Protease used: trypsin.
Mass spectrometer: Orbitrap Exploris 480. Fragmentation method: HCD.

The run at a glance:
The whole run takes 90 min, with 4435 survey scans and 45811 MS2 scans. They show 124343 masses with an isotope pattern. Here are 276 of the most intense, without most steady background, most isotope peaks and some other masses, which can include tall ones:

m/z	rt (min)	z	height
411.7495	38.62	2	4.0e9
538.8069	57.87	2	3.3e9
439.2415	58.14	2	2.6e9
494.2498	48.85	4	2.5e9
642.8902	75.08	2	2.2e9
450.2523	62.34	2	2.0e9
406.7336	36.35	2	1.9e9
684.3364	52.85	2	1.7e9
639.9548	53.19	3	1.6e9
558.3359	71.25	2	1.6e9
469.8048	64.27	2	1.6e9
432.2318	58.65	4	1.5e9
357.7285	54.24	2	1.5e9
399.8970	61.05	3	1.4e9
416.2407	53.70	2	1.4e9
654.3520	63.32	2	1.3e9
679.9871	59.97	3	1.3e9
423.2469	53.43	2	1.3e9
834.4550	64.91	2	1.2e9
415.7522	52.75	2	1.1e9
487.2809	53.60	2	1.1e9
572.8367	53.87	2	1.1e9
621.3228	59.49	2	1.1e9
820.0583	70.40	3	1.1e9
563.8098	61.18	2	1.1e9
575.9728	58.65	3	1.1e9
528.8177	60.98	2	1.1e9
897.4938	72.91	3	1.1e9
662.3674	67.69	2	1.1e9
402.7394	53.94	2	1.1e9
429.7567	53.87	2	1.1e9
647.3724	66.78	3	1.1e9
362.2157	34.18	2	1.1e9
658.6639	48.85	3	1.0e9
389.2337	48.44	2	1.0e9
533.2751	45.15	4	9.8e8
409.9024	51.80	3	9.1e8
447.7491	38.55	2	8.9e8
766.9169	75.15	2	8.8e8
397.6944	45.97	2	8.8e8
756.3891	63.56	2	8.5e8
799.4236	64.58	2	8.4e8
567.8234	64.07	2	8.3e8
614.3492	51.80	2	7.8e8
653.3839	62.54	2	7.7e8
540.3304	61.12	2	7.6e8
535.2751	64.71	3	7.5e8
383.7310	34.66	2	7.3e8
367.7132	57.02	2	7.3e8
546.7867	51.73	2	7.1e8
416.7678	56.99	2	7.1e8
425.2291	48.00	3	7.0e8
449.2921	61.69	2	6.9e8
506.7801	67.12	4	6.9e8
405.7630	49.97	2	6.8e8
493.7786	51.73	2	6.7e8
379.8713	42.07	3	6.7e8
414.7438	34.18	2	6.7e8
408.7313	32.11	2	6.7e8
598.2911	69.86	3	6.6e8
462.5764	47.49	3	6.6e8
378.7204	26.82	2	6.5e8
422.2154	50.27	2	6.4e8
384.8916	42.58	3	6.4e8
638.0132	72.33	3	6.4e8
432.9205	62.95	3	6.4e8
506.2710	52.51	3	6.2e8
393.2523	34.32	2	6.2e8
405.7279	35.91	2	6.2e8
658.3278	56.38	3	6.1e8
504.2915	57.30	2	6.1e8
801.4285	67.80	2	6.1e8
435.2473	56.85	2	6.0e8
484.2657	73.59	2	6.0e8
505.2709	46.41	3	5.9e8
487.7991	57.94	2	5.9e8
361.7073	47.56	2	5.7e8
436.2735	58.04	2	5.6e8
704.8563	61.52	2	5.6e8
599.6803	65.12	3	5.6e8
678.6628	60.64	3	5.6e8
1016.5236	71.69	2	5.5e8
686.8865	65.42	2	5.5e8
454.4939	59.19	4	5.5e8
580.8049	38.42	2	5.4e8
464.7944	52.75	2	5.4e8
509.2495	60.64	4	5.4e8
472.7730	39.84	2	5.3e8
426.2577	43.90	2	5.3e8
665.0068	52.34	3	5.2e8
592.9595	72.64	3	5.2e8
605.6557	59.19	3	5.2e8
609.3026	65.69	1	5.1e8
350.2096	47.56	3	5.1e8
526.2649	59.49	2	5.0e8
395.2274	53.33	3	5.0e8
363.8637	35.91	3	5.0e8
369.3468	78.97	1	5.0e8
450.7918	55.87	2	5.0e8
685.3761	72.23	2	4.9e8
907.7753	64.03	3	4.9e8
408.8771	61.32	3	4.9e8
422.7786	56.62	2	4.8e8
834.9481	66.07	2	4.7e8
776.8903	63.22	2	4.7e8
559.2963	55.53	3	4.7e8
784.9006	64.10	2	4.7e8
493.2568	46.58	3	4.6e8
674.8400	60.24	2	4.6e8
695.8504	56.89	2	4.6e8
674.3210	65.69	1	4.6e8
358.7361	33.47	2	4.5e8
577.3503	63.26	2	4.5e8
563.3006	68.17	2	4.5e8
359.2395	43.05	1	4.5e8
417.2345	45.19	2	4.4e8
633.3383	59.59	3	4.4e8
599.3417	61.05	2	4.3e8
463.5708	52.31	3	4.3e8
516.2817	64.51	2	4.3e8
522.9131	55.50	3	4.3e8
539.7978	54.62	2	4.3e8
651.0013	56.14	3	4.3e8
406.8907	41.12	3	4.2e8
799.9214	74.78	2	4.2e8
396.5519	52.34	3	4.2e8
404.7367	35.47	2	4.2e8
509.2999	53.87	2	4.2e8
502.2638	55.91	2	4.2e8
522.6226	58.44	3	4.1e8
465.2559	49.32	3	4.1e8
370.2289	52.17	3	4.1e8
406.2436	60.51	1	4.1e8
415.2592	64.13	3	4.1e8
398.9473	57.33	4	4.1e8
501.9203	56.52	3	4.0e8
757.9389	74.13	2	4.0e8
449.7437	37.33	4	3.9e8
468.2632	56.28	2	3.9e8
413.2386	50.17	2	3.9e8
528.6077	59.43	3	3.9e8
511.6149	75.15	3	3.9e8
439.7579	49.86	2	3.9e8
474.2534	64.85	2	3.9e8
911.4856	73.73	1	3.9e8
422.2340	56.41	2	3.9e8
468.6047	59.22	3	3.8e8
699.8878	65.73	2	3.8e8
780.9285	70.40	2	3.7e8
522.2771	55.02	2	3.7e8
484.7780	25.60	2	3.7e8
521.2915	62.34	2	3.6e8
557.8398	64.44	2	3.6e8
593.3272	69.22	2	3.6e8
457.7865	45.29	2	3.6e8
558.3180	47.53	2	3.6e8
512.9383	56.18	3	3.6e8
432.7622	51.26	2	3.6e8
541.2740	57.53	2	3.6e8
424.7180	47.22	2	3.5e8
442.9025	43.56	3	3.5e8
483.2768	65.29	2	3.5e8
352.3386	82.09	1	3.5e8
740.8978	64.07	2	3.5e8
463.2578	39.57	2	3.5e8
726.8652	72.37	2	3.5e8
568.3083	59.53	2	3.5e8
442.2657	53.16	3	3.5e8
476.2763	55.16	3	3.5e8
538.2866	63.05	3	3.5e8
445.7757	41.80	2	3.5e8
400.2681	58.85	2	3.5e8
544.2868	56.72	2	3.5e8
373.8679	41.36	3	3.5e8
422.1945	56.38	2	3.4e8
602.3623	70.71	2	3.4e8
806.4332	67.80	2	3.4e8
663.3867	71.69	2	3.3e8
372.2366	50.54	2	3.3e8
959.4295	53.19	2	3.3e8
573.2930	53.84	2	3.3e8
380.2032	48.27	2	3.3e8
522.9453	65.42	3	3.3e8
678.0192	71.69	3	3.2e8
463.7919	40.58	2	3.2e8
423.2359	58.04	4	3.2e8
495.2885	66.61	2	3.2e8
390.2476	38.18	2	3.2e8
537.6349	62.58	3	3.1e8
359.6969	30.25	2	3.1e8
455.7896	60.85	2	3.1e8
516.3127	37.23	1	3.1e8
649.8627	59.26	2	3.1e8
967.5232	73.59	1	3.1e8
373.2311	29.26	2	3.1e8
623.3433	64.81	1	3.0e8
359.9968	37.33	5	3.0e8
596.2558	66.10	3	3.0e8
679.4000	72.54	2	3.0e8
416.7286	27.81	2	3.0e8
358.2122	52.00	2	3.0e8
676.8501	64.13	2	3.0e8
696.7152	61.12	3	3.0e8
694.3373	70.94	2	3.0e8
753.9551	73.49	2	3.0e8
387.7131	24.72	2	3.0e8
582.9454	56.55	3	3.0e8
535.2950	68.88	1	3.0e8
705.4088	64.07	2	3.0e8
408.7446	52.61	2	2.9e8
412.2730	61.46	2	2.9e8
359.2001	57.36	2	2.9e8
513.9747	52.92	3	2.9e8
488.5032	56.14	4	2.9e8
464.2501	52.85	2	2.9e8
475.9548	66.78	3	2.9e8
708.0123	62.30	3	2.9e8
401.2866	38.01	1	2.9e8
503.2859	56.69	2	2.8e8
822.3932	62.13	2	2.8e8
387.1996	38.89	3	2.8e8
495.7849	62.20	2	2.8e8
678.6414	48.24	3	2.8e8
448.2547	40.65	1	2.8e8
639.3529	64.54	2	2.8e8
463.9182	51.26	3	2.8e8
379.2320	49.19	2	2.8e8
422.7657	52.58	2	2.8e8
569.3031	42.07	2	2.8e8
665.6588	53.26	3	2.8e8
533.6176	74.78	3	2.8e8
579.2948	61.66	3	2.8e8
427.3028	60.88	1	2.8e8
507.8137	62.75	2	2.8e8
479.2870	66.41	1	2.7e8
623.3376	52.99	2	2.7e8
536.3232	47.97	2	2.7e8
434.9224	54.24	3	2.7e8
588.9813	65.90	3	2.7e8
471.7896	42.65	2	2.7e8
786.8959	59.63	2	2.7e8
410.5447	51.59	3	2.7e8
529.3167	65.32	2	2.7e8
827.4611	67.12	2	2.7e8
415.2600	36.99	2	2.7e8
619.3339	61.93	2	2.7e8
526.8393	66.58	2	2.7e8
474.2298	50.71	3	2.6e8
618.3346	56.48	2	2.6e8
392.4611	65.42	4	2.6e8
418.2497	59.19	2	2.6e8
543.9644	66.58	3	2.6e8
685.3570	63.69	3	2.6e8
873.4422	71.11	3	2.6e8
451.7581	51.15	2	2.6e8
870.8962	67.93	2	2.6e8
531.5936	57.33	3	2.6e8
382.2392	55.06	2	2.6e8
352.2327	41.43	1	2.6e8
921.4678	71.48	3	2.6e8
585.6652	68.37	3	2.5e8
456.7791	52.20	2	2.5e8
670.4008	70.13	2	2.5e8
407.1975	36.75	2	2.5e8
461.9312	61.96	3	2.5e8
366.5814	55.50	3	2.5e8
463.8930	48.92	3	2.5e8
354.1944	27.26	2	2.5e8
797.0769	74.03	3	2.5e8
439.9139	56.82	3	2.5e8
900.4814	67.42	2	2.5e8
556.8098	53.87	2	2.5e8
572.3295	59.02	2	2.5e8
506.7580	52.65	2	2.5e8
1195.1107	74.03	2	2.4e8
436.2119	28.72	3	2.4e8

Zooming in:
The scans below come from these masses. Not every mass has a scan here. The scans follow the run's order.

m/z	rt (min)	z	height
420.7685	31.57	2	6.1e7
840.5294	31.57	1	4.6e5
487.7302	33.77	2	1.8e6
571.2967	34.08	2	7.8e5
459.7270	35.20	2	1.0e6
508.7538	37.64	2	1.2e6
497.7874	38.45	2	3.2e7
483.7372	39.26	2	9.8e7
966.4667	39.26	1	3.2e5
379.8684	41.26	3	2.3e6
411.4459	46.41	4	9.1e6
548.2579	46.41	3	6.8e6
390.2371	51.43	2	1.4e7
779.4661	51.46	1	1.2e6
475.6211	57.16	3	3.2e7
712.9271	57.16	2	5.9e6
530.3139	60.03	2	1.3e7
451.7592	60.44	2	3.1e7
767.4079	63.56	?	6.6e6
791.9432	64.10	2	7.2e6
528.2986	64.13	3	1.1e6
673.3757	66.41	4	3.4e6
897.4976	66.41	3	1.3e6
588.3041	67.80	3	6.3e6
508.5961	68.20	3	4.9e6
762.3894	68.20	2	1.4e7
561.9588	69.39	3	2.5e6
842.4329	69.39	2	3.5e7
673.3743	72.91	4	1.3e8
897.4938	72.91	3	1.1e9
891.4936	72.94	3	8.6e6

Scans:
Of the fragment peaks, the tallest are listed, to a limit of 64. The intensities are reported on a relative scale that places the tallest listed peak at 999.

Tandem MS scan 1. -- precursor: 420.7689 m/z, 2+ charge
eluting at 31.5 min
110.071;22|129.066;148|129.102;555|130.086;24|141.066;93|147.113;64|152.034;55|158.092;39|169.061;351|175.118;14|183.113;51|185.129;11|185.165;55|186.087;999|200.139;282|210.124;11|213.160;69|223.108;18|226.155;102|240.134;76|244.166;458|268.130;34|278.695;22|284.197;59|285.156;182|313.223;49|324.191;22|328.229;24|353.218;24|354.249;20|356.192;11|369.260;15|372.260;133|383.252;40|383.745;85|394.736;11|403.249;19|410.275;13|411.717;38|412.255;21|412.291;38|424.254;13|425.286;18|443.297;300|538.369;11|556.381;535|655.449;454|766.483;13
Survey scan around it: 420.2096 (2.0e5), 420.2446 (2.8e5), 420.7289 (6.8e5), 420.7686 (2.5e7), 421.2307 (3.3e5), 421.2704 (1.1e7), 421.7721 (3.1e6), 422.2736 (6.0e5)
Proposed peptide: GQVLAKPK
Match confidence: 0.99
Alternatives: none close
What each peak is:
mz,ion
129.102,y1-H2O
130.086,y1-NH3
147.113,y1
158.092,a2
169.061,b2-NH3
185.129,int LA
185.165,int VL-CO
186.087,b2
200.139,int AK
213.160,int VL
226.155,y2-H2O
244.166,y2
268.130,b3-NH3
278.695,y5++
284.197,int VLA
285.156,b3
313.223,int LAK
328.229,y6++
354.249,y3-H2O
372.260,y3
383.745,y7-NH3++
410.275,int LAKP
412.255,parent-NH3++
412.291,int VLAK
425.286,y4-H2O
443.297,y4
556.381,y5
655.449,y6
766.483,y7-NH3

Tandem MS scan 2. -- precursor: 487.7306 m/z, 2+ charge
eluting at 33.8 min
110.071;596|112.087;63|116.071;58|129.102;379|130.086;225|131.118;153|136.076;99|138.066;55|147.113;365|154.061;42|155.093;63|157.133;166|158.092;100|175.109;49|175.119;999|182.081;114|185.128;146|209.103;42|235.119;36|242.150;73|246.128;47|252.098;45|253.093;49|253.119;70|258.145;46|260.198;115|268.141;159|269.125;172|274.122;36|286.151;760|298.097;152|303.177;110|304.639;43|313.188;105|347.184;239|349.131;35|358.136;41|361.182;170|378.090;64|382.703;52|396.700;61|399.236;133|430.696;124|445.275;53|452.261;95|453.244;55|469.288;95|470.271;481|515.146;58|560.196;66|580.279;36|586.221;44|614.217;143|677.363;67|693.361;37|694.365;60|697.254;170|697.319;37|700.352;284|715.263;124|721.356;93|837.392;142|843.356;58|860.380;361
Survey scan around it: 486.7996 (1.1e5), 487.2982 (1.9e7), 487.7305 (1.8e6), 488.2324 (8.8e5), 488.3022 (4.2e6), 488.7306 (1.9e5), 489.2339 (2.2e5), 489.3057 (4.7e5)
Proposed peptide: HC[+57.0215]C[+57.0215]GVTIK
Match confidence: 0.99
Alternatives: none close
What each peak is:
mz,ion
110.071,imm H
129.102,y1-H2O
130.086,y1-NH3
147.113,y1
258.145,int GVT
260.198,y2
298.097,b2
349.131,b6-H2O++
358.136,b6++
378.090,int C[+57.0215]C[+57.0215]G
515.146,b4
586.221,a5
614.217,b5
677.363,y6
697.254,b6-H2O
715.263,b6
837.392,y7

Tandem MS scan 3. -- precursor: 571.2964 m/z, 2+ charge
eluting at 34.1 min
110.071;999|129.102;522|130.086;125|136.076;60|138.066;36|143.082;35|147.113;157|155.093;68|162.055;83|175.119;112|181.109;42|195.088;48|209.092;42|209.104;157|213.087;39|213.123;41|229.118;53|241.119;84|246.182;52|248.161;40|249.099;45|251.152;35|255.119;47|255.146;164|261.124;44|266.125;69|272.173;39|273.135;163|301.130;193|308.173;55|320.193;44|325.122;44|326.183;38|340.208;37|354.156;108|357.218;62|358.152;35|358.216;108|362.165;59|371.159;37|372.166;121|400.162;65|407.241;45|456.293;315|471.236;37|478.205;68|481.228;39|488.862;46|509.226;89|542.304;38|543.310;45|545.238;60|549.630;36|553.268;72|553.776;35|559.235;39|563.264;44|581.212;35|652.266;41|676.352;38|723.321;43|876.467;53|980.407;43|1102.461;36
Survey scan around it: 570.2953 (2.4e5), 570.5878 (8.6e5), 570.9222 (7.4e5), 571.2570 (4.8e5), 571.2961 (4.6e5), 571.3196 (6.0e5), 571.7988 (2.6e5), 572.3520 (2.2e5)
Proposed peptide: HQTVIGEETK
Match confidence: 0.99
Alternatives: none close
What each peak is:
mz,ion
110.071,imm H
129.102,y1-H2O
130.086,y1-NH3
147.113,y1
248.161,y2
249.099,b2-NH3
266.125,b2
273.135,y5-H2O++
563.264,y5
676.352,y6
876.467,y8

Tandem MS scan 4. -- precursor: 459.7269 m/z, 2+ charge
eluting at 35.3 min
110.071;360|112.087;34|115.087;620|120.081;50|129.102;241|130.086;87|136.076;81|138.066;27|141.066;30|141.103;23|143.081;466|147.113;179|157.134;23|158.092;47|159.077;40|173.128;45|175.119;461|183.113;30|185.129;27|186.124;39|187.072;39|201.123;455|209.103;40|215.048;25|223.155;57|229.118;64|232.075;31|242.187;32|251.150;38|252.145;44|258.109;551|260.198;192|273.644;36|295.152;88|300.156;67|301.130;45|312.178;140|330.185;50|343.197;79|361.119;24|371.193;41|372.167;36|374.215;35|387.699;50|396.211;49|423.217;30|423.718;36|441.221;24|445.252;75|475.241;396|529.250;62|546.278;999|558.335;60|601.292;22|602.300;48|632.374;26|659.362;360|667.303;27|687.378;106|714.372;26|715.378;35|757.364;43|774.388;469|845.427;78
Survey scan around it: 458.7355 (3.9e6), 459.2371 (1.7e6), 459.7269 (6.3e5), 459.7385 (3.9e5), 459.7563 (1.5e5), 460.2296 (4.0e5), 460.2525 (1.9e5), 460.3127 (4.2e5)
Proposed peptide: AC[+57.0215]ELAAQR
Match confidence: 0.90
Alternatives: none close
What each peak is:
mz,ion
112.087,imm R-NH3
158.092,y1-NH3
175.119,y1
232.075,b2
361.119,b3
374.215,y3
445.252,y4
558.335,y5
687.378,y6

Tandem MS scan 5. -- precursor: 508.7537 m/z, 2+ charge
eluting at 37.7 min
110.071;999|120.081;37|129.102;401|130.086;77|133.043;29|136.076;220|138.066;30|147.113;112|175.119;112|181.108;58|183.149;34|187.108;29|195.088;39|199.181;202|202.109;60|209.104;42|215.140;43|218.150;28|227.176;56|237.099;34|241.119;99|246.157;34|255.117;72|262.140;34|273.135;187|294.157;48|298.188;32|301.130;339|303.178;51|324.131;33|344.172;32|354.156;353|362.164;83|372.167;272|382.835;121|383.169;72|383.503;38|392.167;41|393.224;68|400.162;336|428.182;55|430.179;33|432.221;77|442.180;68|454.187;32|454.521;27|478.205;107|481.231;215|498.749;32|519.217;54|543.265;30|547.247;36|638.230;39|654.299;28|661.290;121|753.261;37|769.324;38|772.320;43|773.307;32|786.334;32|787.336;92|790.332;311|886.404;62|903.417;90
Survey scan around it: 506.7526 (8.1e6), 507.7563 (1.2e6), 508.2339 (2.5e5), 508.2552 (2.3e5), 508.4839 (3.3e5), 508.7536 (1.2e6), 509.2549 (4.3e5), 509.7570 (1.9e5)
Proposed peptide: LLENDEGAR
Match confidence: 0.99
Alternatives: none close
What each peak is:
mz,ion
175.119,y1
199.181,a2
227.176,b2
246.157,y2
303.178,y3
432.221,y4
547.247,y5
661.290,y6
772.320,y7-H2O
773.307,y7-NH3
790.332,y7
903.417,y8

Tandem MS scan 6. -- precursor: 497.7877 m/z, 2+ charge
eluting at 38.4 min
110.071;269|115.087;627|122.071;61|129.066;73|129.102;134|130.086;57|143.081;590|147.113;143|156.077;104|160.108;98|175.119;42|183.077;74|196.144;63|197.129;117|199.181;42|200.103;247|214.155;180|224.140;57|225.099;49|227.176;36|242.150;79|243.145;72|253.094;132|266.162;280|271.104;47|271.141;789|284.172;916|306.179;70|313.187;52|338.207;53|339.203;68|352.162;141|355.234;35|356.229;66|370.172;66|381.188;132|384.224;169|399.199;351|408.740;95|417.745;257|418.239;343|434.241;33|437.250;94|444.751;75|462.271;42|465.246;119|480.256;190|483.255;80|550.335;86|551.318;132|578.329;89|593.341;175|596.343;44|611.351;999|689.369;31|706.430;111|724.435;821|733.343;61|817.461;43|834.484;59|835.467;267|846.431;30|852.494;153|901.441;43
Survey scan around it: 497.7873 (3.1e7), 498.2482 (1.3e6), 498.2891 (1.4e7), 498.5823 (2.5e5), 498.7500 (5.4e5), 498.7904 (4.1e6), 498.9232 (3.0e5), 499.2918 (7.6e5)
Proposed peptide: AAQIIVDHK
Match confidence: 0.99
Alternatives: none close
What each peak is:
mz,ion
110.071,imm H
115.087,a2
129.102,y1-H2O
130.086,y1-NH3
143.081,b2
147.113,y1
199.181,int II-CO
200.103,int AQ
214.155,int QI-CO
225.099,int DH-CO
227.176,int II
242.150,int QI
243.145,a3
253.094,int DH
266.162,y2-H2O
271.141,b3
284.172,y2
306.179,y5++
313.187,int AQI
352.162,int VDH
355.234,int QII
356.229,a4
381.188,y3-H2O
384.224,b4
399.199,y3
417.745,y7-H2O++
418.239,y7-NH3++
462.271,y8++
465.246,int IVDH
480.256,y4-H2O
593.341,y5-H2O
611.351,y5
706.430,y6-H2O
724.435,y6
834.484,y7-H2O
835.467,y7-NH3
852.494,y7

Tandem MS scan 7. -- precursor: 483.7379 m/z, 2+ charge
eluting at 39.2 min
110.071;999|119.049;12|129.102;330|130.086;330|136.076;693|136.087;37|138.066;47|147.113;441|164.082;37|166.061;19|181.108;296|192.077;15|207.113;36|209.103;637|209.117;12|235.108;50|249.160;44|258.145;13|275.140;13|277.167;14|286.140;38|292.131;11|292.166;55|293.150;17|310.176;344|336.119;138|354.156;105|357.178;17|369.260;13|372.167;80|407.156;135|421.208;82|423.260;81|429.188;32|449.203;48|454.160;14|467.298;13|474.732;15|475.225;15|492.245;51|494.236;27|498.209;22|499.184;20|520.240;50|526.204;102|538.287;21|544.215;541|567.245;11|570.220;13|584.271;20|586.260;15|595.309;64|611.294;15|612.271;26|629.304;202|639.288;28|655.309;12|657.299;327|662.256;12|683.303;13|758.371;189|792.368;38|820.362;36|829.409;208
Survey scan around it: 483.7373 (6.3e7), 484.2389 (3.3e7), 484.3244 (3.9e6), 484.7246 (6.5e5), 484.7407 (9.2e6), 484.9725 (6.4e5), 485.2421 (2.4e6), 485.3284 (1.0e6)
Proposed peptide: HAYGDIYK
Match confidence: 0.99
Alternatives: none close
What each peak is:
mz,ion
110.071,imm H
129.102,y1-H2O
130.086,y1-NH3
136.076,imm Y
147.113,y1
181.108,a2
207.113,int AY-CO
209.103,b2
235.108,int AY
286.140,int GDI
292.131,int AYG
292.166,y2-H2O
293.150,y2-NH3
310.176,y2
336.119,int YGD
354.156,b3-H2O
372.167,b3
407.156,int AYGD
423.260,y3
429.188,b4
449.203,int YGDI
474.732,parent-H2O++
475.225,parent-NH3++
526.204,b5-H2O
538.287,y4
544.215,b5
595.309,y5
629.304,a6
639.288,b6-H2O
657.299,b6
758.371,y6
792.368,a7
820.362,b7
829.409,y7

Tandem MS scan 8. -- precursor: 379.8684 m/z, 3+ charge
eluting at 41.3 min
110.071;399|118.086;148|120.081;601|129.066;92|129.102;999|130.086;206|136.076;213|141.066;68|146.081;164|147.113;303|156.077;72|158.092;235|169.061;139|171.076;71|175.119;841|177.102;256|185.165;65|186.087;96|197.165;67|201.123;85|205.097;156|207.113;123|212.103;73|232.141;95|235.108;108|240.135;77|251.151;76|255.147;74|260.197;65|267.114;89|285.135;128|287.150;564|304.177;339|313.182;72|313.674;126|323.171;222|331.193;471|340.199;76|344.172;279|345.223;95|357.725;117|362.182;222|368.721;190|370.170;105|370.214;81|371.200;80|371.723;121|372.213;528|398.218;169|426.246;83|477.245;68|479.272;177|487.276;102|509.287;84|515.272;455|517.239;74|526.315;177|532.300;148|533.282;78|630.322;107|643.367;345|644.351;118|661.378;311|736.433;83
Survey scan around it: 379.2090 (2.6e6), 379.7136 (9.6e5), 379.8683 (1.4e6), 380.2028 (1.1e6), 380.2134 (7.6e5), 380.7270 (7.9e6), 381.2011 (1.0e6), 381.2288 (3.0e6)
Proposed peptide: GQESPEHILK
Match confidence: 0.90
Alternatives: none close
What each peak is:
mz,ion
110.071,imm H
129.102,y1-H2O
130.086,y1-NH3
147.113,y1
158.092,a2
169.061,b2-NH3
186.087,b2
260.197,y2
368.721,y6++
736.433,y6

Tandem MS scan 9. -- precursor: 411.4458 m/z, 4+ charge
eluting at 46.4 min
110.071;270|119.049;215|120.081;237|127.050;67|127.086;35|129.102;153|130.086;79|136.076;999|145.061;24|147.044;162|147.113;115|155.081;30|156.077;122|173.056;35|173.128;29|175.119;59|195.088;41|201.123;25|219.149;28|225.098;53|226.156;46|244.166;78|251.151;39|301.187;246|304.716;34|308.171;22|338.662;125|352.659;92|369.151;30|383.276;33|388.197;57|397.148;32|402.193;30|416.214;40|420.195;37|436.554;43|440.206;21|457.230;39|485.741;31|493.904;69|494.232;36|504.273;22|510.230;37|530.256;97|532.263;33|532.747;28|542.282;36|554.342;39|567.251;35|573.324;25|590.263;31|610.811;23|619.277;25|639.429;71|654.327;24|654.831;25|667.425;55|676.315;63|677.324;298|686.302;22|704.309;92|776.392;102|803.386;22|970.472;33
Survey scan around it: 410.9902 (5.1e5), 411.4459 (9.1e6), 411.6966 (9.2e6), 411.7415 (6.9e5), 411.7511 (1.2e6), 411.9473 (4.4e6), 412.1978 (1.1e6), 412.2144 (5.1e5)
Proposed peptide: YGDSHLGHVFNDGPK
Match confidence: 0.99
Alternatives: none close
What each peak is:
mz,ion
110.071,imm H
120.081,imm F
127.086,int GP-CO
129.102,y1-H2O
130.086,y1-NH3
136.076,imm Y
145.061,int GD-CO
147.113,y1
155.081,int GP
173.056,int GD
195.088,int GH
225.098,int SH
226.156,y2-H2O
244.166,y2
251.151,int HL
301.187,y3
308.171,int HLG
397.148,int GDSH
416.214,y4
436.554,y12+++
457.230,y8++
485.741,y9++
493.904,y14+++
530.256,y5
542.282,y10++
610.811,y11++
654.327,y12++
654.831,y12++ isotope
677.324,y6
776.392,y7
970.472,y9

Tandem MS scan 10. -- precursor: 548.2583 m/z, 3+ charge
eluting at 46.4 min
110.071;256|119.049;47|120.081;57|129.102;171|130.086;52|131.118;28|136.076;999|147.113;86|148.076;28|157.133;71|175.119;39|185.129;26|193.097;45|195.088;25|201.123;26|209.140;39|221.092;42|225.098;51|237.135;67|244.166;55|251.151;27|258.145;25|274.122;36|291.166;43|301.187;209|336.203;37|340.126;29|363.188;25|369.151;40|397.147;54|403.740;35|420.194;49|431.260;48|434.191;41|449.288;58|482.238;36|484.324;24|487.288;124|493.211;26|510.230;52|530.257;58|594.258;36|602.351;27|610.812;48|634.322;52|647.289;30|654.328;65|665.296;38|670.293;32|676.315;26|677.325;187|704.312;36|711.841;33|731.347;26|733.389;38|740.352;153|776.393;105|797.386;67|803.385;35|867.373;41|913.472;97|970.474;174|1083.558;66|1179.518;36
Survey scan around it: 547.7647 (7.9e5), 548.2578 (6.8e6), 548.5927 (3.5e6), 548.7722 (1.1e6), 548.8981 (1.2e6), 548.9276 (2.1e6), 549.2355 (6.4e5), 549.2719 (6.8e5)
Same neutral mass as scan 9, at another charge and at about the same time. Shared peaks include that scan's y2, y3, y5, y6, y7, y9, y11++ and y12++.
Proposed peptide: YGDSHLGHVFNDGPK
Match confidence: 0.99
Alternatives: none close
What each peak is:
mz,ion
110.071,imm H
120.081,imm F
129.102,y1-H2O
130.086,y1-NH3
136.076,imm Y
147.113,y1
193.097,a2
195.088,int GH
209.140,int HV-CO
221.092,b2
225.098,int SH
237.135,int HV
244.166,y2
251.151,int HL
301.187,y3
340.126,int DSH
397.147,int GDSH
434.191,b8++
530.257,y5
610.812,y11++
654.328,y12++
677.325,y6
711.841,y13++
731.347,y14-H2O++
740.352,y14++
776.393,y7
867.373,b8
970.474,y9
1083.558,y10

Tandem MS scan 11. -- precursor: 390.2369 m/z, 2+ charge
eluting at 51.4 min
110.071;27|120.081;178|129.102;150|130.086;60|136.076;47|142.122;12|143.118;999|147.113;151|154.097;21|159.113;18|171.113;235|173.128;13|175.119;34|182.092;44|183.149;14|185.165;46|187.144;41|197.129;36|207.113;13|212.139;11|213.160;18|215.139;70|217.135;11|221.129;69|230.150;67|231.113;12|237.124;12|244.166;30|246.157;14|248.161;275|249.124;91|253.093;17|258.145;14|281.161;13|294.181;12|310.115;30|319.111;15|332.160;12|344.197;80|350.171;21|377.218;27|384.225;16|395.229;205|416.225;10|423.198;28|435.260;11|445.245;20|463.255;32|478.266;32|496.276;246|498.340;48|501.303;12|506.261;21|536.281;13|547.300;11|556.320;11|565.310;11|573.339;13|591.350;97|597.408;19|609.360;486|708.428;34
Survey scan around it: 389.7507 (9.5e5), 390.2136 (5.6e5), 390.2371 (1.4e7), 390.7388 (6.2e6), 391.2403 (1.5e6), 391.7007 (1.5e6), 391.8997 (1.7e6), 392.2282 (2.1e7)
Proposed peptide: AVLTFTK
Match confidence: 0.98
Alternatives: none close
What each peak is:
mz,ion
120.081,imm F
129.102,y1-H2O
130.086,y1-NH3
143.118,a2
147.113,y1
171.113,b2
185.165,int VL-CO
187.144,int LT-CO
197.129,int LT-H2O
213.160,int VL
215.139,int LT
221.129,int TF-CO
230.150,y2-H2O
231.113,int TF-H2O
248.161,y2
249.124,int TF
332.160,int TFT-H2O
350.171,int TFT
377.218,y3-H2O
395.229,y3
463.255,int LTFT
478.266,y4-H2O
496.276,y4
591.350,y5-H2O
609.360,y5
708.428,y6

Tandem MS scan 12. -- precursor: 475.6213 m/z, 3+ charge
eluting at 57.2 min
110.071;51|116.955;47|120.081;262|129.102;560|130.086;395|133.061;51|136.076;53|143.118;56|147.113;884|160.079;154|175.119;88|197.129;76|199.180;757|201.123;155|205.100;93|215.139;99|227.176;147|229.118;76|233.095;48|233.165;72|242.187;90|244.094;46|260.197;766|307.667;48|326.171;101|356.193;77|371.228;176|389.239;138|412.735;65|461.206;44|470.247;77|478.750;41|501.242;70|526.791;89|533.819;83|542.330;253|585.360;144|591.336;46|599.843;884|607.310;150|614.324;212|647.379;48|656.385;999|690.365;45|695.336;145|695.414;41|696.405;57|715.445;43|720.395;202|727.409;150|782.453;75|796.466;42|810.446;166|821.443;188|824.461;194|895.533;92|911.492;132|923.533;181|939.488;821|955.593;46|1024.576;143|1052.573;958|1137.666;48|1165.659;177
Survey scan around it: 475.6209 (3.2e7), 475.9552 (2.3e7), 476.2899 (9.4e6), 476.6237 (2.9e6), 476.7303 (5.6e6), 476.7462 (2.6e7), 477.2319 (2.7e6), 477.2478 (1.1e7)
Proposed peptide: ILDQTRLPVEIK
Match confidence: 0.99
Alternatives: none close
What each peak is:
mz,ion
129.102,y1-H2O
130.086,y1-NH3
147.113,y1
197.129,int PV
199.180,a2
201.123,int LD-CO
227.176,b2
229.118,int LD
242.187,y2-H2O
244.094,int DQ
260.197,y2
326.171,int PVE
371.228,y3-H2O
389.239,y3
501.242,int DQTR
533.819,y9-NH3++
542.330,y9++
585.360,y5
591.336,y10-NH3++
599.843,y10++
647.379,y11-H2O++
656.385,y11++
727.409,b6
955.593,y8
1137.666,a10
1165.659,b10

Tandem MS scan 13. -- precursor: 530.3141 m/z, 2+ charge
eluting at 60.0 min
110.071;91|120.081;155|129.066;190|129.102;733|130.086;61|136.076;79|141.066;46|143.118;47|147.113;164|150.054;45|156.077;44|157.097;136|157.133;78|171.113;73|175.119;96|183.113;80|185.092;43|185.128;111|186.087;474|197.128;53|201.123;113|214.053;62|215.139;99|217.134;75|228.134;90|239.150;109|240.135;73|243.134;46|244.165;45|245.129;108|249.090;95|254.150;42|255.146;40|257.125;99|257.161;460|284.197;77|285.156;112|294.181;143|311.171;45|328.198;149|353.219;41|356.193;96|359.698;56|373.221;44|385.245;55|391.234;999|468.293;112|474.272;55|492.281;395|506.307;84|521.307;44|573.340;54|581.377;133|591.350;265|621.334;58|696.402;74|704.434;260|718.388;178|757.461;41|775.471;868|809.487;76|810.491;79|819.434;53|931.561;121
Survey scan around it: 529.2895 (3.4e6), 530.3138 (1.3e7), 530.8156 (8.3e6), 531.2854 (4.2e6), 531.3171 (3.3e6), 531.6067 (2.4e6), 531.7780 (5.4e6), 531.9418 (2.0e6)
Proposed peptide: GAGVAIVTPFK
Match confidence: 0.99
Alternatives: none close
What each peak is:
mz,ion
120.081,imm F
129.066,b2
129.102,y1-H2O
130.086,y1-NH3
143.118,int VA-CO
147.113,y1
157.097,int GV
157.133,int AI-CO
171.113,int VA
183.113,int VT-H2O
185.128,int AI
186.087,b3
201.123,int VT
217.134,int PF-CO
228.134,int AGV
245.129,int PF
257.161,a4
284.197,int VAI
285.156,b4
294.181,y2
328.198,a5
356.193,b5
373.221,y3-H2O
385.245,int AIVT
391.234,y3
474.272,y4-H2O
492.281,y4
521.307,parent-H2O++
573.340,y5-H2O
591.350,y5
704.434,y6
757.461,y7-H2O
775.471,y7
931.561,y9
Likely co-fragmented peptide: ELTPDLAFR/2 at m/z 531.29, with y1 175.119, b2 243.134, y4 506.307, y5 621.334, y6 718.388, y7 819.434

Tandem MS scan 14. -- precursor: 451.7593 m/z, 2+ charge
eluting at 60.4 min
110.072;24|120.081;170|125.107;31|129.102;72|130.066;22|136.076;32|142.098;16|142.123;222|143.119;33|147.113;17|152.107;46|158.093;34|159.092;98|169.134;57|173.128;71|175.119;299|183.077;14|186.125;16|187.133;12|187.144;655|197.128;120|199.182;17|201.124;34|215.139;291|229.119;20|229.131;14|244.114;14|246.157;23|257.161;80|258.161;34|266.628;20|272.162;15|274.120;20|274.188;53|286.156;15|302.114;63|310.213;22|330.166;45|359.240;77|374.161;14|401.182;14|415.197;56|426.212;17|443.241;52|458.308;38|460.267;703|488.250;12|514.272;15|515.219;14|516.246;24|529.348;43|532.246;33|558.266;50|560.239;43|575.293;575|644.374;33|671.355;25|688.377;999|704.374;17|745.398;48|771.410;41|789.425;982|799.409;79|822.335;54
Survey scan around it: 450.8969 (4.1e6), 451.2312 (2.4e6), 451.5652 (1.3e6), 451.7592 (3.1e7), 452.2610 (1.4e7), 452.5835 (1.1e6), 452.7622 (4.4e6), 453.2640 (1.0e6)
Proposed peptide: ITIDWVR
Match confidence: 0.98
Alternatives: none close
What each peak is:
mz,ion
158.093,y1-NH3
159.092,imm W
175.119,y1
187.144,a2
197.128,b2-H2O
201.124,int ID-CO
215.139,b2
229.119,int ID
257.161,y2-NH3
258.161,int WV-CO
274.120,int DW-CO
274.188,y2
286.156,int WV
302.114,int DW
310.213,b3-H2O
330.166,int TID
401.182,int DWV
415.197,int IDW
443.241,parent-NH3++
460.267,y3
516.246,int TIDW
558.266,y4-NH3
575.293,y4
671.355,y5-NH3
688.377,y5
771.410,y6-H2O
789.425,y6

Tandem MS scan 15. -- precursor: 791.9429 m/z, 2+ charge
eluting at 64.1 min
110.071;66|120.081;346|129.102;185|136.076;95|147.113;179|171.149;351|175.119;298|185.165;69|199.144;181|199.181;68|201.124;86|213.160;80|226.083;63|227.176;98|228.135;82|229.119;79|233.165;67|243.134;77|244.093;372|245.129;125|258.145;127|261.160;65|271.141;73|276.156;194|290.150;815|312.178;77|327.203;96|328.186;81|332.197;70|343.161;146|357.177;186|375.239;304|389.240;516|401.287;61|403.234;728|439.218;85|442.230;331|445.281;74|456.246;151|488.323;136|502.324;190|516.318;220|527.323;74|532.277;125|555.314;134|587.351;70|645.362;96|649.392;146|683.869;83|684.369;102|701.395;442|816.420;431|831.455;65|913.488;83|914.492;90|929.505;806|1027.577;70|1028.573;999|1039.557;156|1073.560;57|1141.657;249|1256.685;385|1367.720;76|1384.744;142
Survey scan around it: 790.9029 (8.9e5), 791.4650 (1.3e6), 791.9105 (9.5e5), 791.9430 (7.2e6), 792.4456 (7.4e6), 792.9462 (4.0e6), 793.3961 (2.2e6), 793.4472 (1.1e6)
Proposed peptide: VVQDIVLDNGELLR
Match confidence: 0.99
Alternatives: none close
What each peak is:
mz,ion
171.149,a2
175.119,y1
185.165,int IV-CO
199.144,b2
199.181,int LL-CO
201.124,int DI-CO
213.160,int IV
227.176,int LL
228.135,int VQ
229.119,int DI
243.134,int EL
244.093,int QD
327.203,b3
328.186,int DIV
343.161,int VQD
357.177,int QDI
401.287,y3
442.230,b4
456.246,int VQDI
527.323,a5
555.314,b5
587.351,y5
683.869,y12-H2O++
684.369,y6-NH3
701.395,y6
816.420,y7
929.505,y8
1028.573,y9
1141.657,y10
1256.685,y11
1367.720,y12-NH3
1384.744,y12

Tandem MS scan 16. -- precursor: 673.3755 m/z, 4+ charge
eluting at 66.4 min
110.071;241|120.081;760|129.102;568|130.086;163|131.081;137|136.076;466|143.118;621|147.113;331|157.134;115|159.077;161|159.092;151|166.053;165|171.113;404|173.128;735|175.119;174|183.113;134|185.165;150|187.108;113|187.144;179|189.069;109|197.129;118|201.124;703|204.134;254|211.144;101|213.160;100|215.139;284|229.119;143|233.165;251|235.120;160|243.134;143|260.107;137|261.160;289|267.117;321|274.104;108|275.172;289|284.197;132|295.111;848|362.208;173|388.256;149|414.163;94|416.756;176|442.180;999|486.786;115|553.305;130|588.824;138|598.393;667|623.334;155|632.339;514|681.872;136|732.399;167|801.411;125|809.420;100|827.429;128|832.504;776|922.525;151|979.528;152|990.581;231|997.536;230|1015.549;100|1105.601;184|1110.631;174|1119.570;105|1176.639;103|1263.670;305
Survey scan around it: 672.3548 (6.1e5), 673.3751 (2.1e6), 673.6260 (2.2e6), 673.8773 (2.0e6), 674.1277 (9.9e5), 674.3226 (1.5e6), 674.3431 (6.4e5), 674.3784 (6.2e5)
Proposed peptide: AVIEGSPFITLVTVSADGTPHPIIAGK
Match confidence: 0.99
Alternatives: none close
What each peak is:
mz,ion
110.071,imm H
120.081,imm F
129.102,y1-H2O
130.086,y1-NH3
131.081,int SA-CO
143.118,a2
147.113,y1
159.077,int SA
171.113,b2
173.128,int VT-CO
183.113,int VT-H2O
185.165,int VI-CO
187.108,y2-NH3
187.144,int IT-CO
197.129,int IT-H2O
201.124,int VT
204.134,y2
211.144,int PI
213.160,int VI
215.139,int IT
233.165,int FI-CO
235.120,int PH
243.134,int IE
261.160,int FI
274.104,int EGS
275.172,y3
284.197,b3
362.208,int FIT
388.256,y4
416.756,y8++
486.786,y10-H2O++
553.305,y11++
588.824,y12++
598.393,y6
623.334,y13-H2O++
632.339,y13++
681.872,y14++
732.399,y15++
801.411,b8
832.504,y8
990.581,y10
997.536,b10-H2O
1015.549,b10
1105.601,y11
1110.631,b11-H2O
1176.639,y12
1263.670,y13

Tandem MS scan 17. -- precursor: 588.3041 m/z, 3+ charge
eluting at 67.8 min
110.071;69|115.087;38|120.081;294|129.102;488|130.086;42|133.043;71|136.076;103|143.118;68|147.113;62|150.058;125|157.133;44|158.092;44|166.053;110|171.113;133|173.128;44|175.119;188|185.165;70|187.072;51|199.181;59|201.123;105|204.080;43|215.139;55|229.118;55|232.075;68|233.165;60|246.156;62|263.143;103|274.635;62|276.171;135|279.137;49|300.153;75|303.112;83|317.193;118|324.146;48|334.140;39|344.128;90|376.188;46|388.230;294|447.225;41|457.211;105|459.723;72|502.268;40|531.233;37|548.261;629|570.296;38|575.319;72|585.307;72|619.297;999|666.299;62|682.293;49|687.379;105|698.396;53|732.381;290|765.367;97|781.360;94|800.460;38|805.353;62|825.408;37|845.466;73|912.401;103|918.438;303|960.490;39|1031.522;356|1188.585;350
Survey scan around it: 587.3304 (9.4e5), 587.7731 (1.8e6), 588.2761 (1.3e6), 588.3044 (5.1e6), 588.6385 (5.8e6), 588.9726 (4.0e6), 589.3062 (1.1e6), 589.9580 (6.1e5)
Proposed peptide: IGEFKPMDLLAC[+57.0215]AAAR
Match confidence: 0.99
Alternatives: none close
What each peak is:
mz,ion
120.081,imm F
133.043,imm C(cam)
143.118,a2
158.092,y1-NH3
171.113,b2
175.119,y1
187.072,int GE
201.123,int DL-CO
204.080,int AC[+57.0215]-CO
229.118,int DL
232.075,int AC[+57.0215]
246.156,y2
274.635,y5++
276.171,int FK
300.153,b3
303.112,int AC[+57.0215]A
317.193,y3
334.140,int GEF
344.128,int PMD
388.230,y4
447.225,b4
457.211,int PMDL
459.723,b8++
502.268,int EFKP
531.233,y5-NH3
548.261,y5
570.296,int PMDLL
575.319,b5
619.297,y6
732.381,y7
825.408,y15++
845.466,y8
918.438,b8
960.490,y9
1031.522,b9
1188.585,y11

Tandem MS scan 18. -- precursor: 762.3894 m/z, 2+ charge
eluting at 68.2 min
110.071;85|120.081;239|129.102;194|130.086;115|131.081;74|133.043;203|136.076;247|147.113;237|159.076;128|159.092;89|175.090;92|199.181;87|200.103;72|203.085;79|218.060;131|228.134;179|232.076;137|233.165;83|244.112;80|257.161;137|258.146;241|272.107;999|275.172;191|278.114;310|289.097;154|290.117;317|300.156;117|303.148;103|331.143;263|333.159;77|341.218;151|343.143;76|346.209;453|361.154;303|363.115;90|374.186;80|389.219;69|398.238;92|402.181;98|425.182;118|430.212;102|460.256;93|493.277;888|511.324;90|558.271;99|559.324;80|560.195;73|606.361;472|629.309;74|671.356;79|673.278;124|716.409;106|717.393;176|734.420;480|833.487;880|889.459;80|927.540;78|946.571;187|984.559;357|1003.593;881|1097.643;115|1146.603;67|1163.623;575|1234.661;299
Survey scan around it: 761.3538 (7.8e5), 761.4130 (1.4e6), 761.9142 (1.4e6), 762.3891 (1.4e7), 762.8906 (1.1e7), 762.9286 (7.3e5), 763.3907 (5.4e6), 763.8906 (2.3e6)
Proposed peptide: GTMAC[+57.0215]GIVQIFAQK
Match confidence: 0.99
Alternatives: none close
What each peak is:
mz,ion
120.081,imm F
129.102,y1-H2O
130.086,y1-NH3
131.081,a2
133.043,imm C(cam)
147.113,y1
159.076,b2
175.090,int MA-CO
200.103,int AQ
203.085,int MA
218.060,int C[+57.0215]G
228.134,int VQ
232.076,int AC[+57.0215]
257.161,y2-H2O
258.146,y2-NH3
272.107,b3-H2O
275.172,y2
289.097,int AC[+57.0215]G
290.117,b3
331.143,int C[+57.0215]GI
333.159,a4
341.218,int IVQ
343.143,b4-H2O
346.209,y3
361.154,b4
363.115,int MAC[+57.0215]
389.219,int QIF
398.238,int GIVQ
402.181,int AC[+57.0215]GI
430.212,int C[+57.0215]GIV
460.256,int QIFA
493.277,y4
560.195,b6-H2O
606.361,y5
673.278,b7-H2O
717.393,y6-NH3
734.420,y6
833.487,y7
946.571,y8
1003.593,y9
1146.603,y10-NH3
1163.623,y10
1234.661,y11

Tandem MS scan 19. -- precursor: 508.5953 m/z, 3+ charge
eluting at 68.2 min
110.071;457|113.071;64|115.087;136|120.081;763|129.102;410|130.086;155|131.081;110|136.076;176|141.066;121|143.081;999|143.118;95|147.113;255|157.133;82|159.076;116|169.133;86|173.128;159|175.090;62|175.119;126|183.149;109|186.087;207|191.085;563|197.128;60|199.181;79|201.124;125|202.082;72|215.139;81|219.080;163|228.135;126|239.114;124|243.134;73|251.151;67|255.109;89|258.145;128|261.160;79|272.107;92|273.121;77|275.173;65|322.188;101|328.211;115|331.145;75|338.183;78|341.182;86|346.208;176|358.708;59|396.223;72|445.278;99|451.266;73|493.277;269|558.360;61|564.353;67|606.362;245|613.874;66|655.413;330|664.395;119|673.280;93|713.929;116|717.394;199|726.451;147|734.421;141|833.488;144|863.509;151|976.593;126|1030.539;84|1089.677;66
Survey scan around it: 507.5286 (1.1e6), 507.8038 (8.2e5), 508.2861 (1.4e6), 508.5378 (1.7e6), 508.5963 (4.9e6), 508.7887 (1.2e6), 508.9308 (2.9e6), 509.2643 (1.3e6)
The same neutral mass as scan 18, at another charge and at about the same time. The peaks in common include scan 18's b2, y1, y2, y3, y4, y5, y6 and y7.
Proposed peptide: GTMAC[+57.0215]GIVQIFAQK
Match confidence: 0.99
Alternatives: none close
What each peak is:
mz,ion
120.081,imm F
129.102,y1-H2O
130.086,y1-NH3
131.081,a2
141.066,b2-H2O
147.113,y1
159.076,b2
258.145,y2-NH3
272.107,b3-H2O
275.173,y2
331.145,int C[+57.0215]GI
346.208,y3
493.277,y4
606.362,y5
673.280,b7-H2O
717.394,y6-NH3
734.421,y6
833.488,y7
Likely co-fragmented peptide: SMANSIVTHLLHAPIANLK/4 at m/z 508.29, with b2 219.080, y4 445.278, y5 558.360, y6 655.413, y7 726.451, y8 863.509, y9 976.593, y10 1089.677

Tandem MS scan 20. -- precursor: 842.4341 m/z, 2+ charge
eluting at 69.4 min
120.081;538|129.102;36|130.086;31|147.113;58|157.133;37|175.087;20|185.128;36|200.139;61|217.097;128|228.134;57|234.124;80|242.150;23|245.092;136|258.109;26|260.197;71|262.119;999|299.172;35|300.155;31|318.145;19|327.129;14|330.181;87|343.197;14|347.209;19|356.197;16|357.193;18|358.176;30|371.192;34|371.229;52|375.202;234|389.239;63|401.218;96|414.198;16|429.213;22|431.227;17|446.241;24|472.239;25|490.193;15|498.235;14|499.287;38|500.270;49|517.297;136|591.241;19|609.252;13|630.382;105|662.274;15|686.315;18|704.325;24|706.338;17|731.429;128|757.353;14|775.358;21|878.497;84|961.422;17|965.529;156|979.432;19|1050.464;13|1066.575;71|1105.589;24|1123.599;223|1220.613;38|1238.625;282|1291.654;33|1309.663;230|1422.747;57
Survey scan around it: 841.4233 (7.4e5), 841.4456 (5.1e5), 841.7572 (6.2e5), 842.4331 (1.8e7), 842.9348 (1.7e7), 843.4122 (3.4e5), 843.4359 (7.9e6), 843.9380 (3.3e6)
Proposed peptide: FNLADGTSFTLQELK
Match confidence: 0.99
Alternatives: none close
What each peak is:
mz,ion
120.081,imm F
129.102,y1-H2O
130.086,y1-NH3
147.113,y1
157.133,int LA-CO
185.128,int LA
200.139,int NL-CO
228.134,int NL
234.124,a2
242.150,int LQ
245.092,b2-NH3
258.109,int QE
260.197,y2
262.119,b2
299.172,int NLA
300.155,int LAD
343.197,int TLQ
347.209,a3
357.193,b3-H2O
358.176,b3-NH3
371.192,int LQE
371.229,y3-H2O
375.202,b3
389.239,y3
414.198,int NLAD
429.213,b4-NH3
446.241,b4
472.239,int TLQE
499.287,y4-H2O
500.270,y4-NH3
517.297,y4
630.382,y5
731.429,y6
878.497,y7
965.529,y8
1066.575,y9
1105.589,y10-H2O
1123.599,y10
1220.613,y11-H2O
1238.625,y11
1291.654,y12-H2O
1309.663,y12
1422.747,y13

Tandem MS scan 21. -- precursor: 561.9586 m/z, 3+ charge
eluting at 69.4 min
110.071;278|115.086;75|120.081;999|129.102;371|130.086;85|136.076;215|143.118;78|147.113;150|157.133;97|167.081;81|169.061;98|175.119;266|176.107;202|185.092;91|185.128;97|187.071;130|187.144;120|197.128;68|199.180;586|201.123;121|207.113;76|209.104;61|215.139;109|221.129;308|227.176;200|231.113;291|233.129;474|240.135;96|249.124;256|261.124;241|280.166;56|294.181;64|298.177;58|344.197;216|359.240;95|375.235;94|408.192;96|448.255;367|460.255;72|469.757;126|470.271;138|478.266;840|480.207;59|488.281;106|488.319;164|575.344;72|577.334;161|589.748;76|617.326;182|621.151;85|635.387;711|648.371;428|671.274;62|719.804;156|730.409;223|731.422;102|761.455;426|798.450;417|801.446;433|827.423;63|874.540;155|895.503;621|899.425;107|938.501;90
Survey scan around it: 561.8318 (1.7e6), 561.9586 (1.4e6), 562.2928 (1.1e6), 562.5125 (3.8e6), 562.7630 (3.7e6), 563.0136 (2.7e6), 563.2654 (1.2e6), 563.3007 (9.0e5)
Proposed peptide: FNLADGTSFTLQELK
Match confidence: 0.60
Alternatives: none close
What each peak is:
mz,ion
120.081,imm F
129.102,y1-H2O
130.086,y1-NH3
147.113,y1
731.422,y6

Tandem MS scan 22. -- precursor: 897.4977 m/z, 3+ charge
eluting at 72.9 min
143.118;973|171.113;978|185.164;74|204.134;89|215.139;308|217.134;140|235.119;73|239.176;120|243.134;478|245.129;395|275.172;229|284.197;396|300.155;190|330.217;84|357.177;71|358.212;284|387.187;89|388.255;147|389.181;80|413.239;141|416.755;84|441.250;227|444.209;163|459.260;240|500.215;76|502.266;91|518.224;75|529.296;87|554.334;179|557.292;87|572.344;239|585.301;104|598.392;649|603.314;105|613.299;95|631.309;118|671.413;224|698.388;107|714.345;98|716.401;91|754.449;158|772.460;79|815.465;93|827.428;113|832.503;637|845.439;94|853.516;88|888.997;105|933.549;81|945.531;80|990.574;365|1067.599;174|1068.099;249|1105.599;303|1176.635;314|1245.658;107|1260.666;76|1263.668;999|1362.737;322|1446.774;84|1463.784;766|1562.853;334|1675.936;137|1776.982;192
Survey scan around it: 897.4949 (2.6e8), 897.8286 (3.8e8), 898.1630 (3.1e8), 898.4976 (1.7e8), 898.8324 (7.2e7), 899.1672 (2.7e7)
The same neutral mass as scan 16, at another charge, but 6 min later. Recurring here: that scan's y4, y6, y8, y8++, y10, y11, y12 and y13.
Proposed peptide: AVIEGSPFITLVTVSADGTPHPIIAGK
Match confidence: 0.99
Alternatives: none close
What each peak is:
mz,ion
143.118,a2
171.113,b2
204.134,y2
215.139,int IT
217.134,int PF-CO
235.119,int PH
243.134,int IE
245.129,int PF
275.172,y3
284.197,b3
300.155,int IEG
358.212,int PFI
387.187,int IEGS
388.255,y4
389.181,int GSPF
413.239,b4
416.755,y8++
459.260,int PFIT
529.296,a6
557.292,b6
572.344,int PFITL
598.392,y6
671.413,int PFITLV
832.503,y8
888.997,y18++
933.549,y9
945.531,y19++
990.574,y10
1067.599,y21++
1068.099,y21++ isotope
1105.599,y11
1176.635,y12
1245.658,y13-H2O
1263.668,y13
1362.737,y14
1463.784,y15
1562.853,y16
1675.936,y17
1776.982,y18

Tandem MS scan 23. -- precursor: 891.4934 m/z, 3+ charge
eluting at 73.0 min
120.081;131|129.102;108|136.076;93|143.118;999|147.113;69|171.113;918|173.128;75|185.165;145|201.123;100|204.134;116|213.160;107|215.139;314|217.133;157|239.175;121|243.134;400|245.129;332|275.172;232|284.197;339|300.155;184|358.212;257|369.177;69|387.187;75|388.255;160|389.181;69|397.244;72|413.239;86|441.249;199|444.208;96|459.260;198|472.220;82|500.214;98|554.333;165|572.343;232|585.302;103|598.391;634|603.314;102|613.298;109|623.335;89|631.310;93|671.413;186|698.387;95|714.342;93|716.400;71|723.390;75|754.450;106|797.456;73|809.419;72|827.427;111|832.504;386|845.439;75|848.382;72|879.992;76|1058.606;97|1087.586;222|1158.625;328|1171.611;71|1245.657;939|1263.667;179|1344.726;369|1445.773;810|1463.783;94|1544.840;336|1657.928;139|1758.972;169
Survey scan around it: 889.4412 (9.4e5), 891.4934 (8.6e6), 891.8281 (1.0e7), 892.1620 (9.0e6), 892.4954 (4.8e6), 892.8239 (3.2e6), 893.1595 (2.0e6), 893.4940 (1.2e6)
Proposed peptide: no peptide assigned

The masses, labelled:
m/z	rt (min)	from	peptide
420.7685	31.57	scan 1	GQVLAKPK
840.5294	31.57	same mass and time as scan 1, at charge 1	GQVLAKPK
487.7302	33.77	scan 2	HC[+57.0215]C[+57.0215]GVTIK
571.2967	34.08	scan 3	HQTVIGEETK
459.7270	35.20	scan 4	AC[+57.0215]ELAAQR
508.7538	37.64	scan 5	LLENDEGAR
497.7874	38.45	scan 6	AAQIIVDHK
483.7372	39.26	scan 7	HAYGDIYK
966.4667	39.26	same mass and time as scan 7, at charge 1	HAYGDIYK
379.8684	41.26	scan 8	GQESPEHILK
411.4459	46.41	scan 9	YGDSHLGHVFNDGPK
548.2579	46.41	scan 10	YGDSHLGHVFNDGPK
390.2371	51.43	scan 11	AVLTFTK
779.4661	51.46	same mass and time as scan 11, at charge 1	AVLTFTK
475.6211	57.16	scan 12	ILDQTRLPVEIK
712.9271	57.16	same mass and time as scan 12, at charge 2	ILDQTRLPVEIK
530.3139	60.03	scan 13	GAGVAIVTPFK
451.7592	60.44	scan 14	ITIDWVR
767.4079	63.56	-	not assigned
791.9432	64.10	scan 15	VVQDIVLDNGELLR
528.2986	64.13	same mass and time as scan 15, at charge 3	VVQDIVLDNGELLR
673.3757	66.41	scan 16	AVIEGSPFITLVTVSADGTPHPIIAGK
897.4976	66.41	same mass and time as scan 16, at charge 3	AVIEGSPFITLVTVSADGTPHPIIAGK
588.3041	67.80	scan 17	IGEFKPMDLLAC[+57.0215]AAAR
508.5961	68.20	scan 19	GTMAC[+57.0215]GIVQIFAQK
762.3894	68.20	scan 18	GTMAC[+57.0215]GIVQIFAQK
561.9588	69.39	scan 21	FNLADGTSFTLQELK (uncertain)
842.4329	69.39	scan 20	FNLADGTSFTLQELK
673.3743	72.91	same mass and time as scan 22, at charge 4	AVIEGSPFITLVTVSADGTPHPIIAGK
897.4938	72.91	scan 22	AVIEGSPFITLVTVSADGTPHPIIAGK
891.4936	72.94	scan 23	not assigned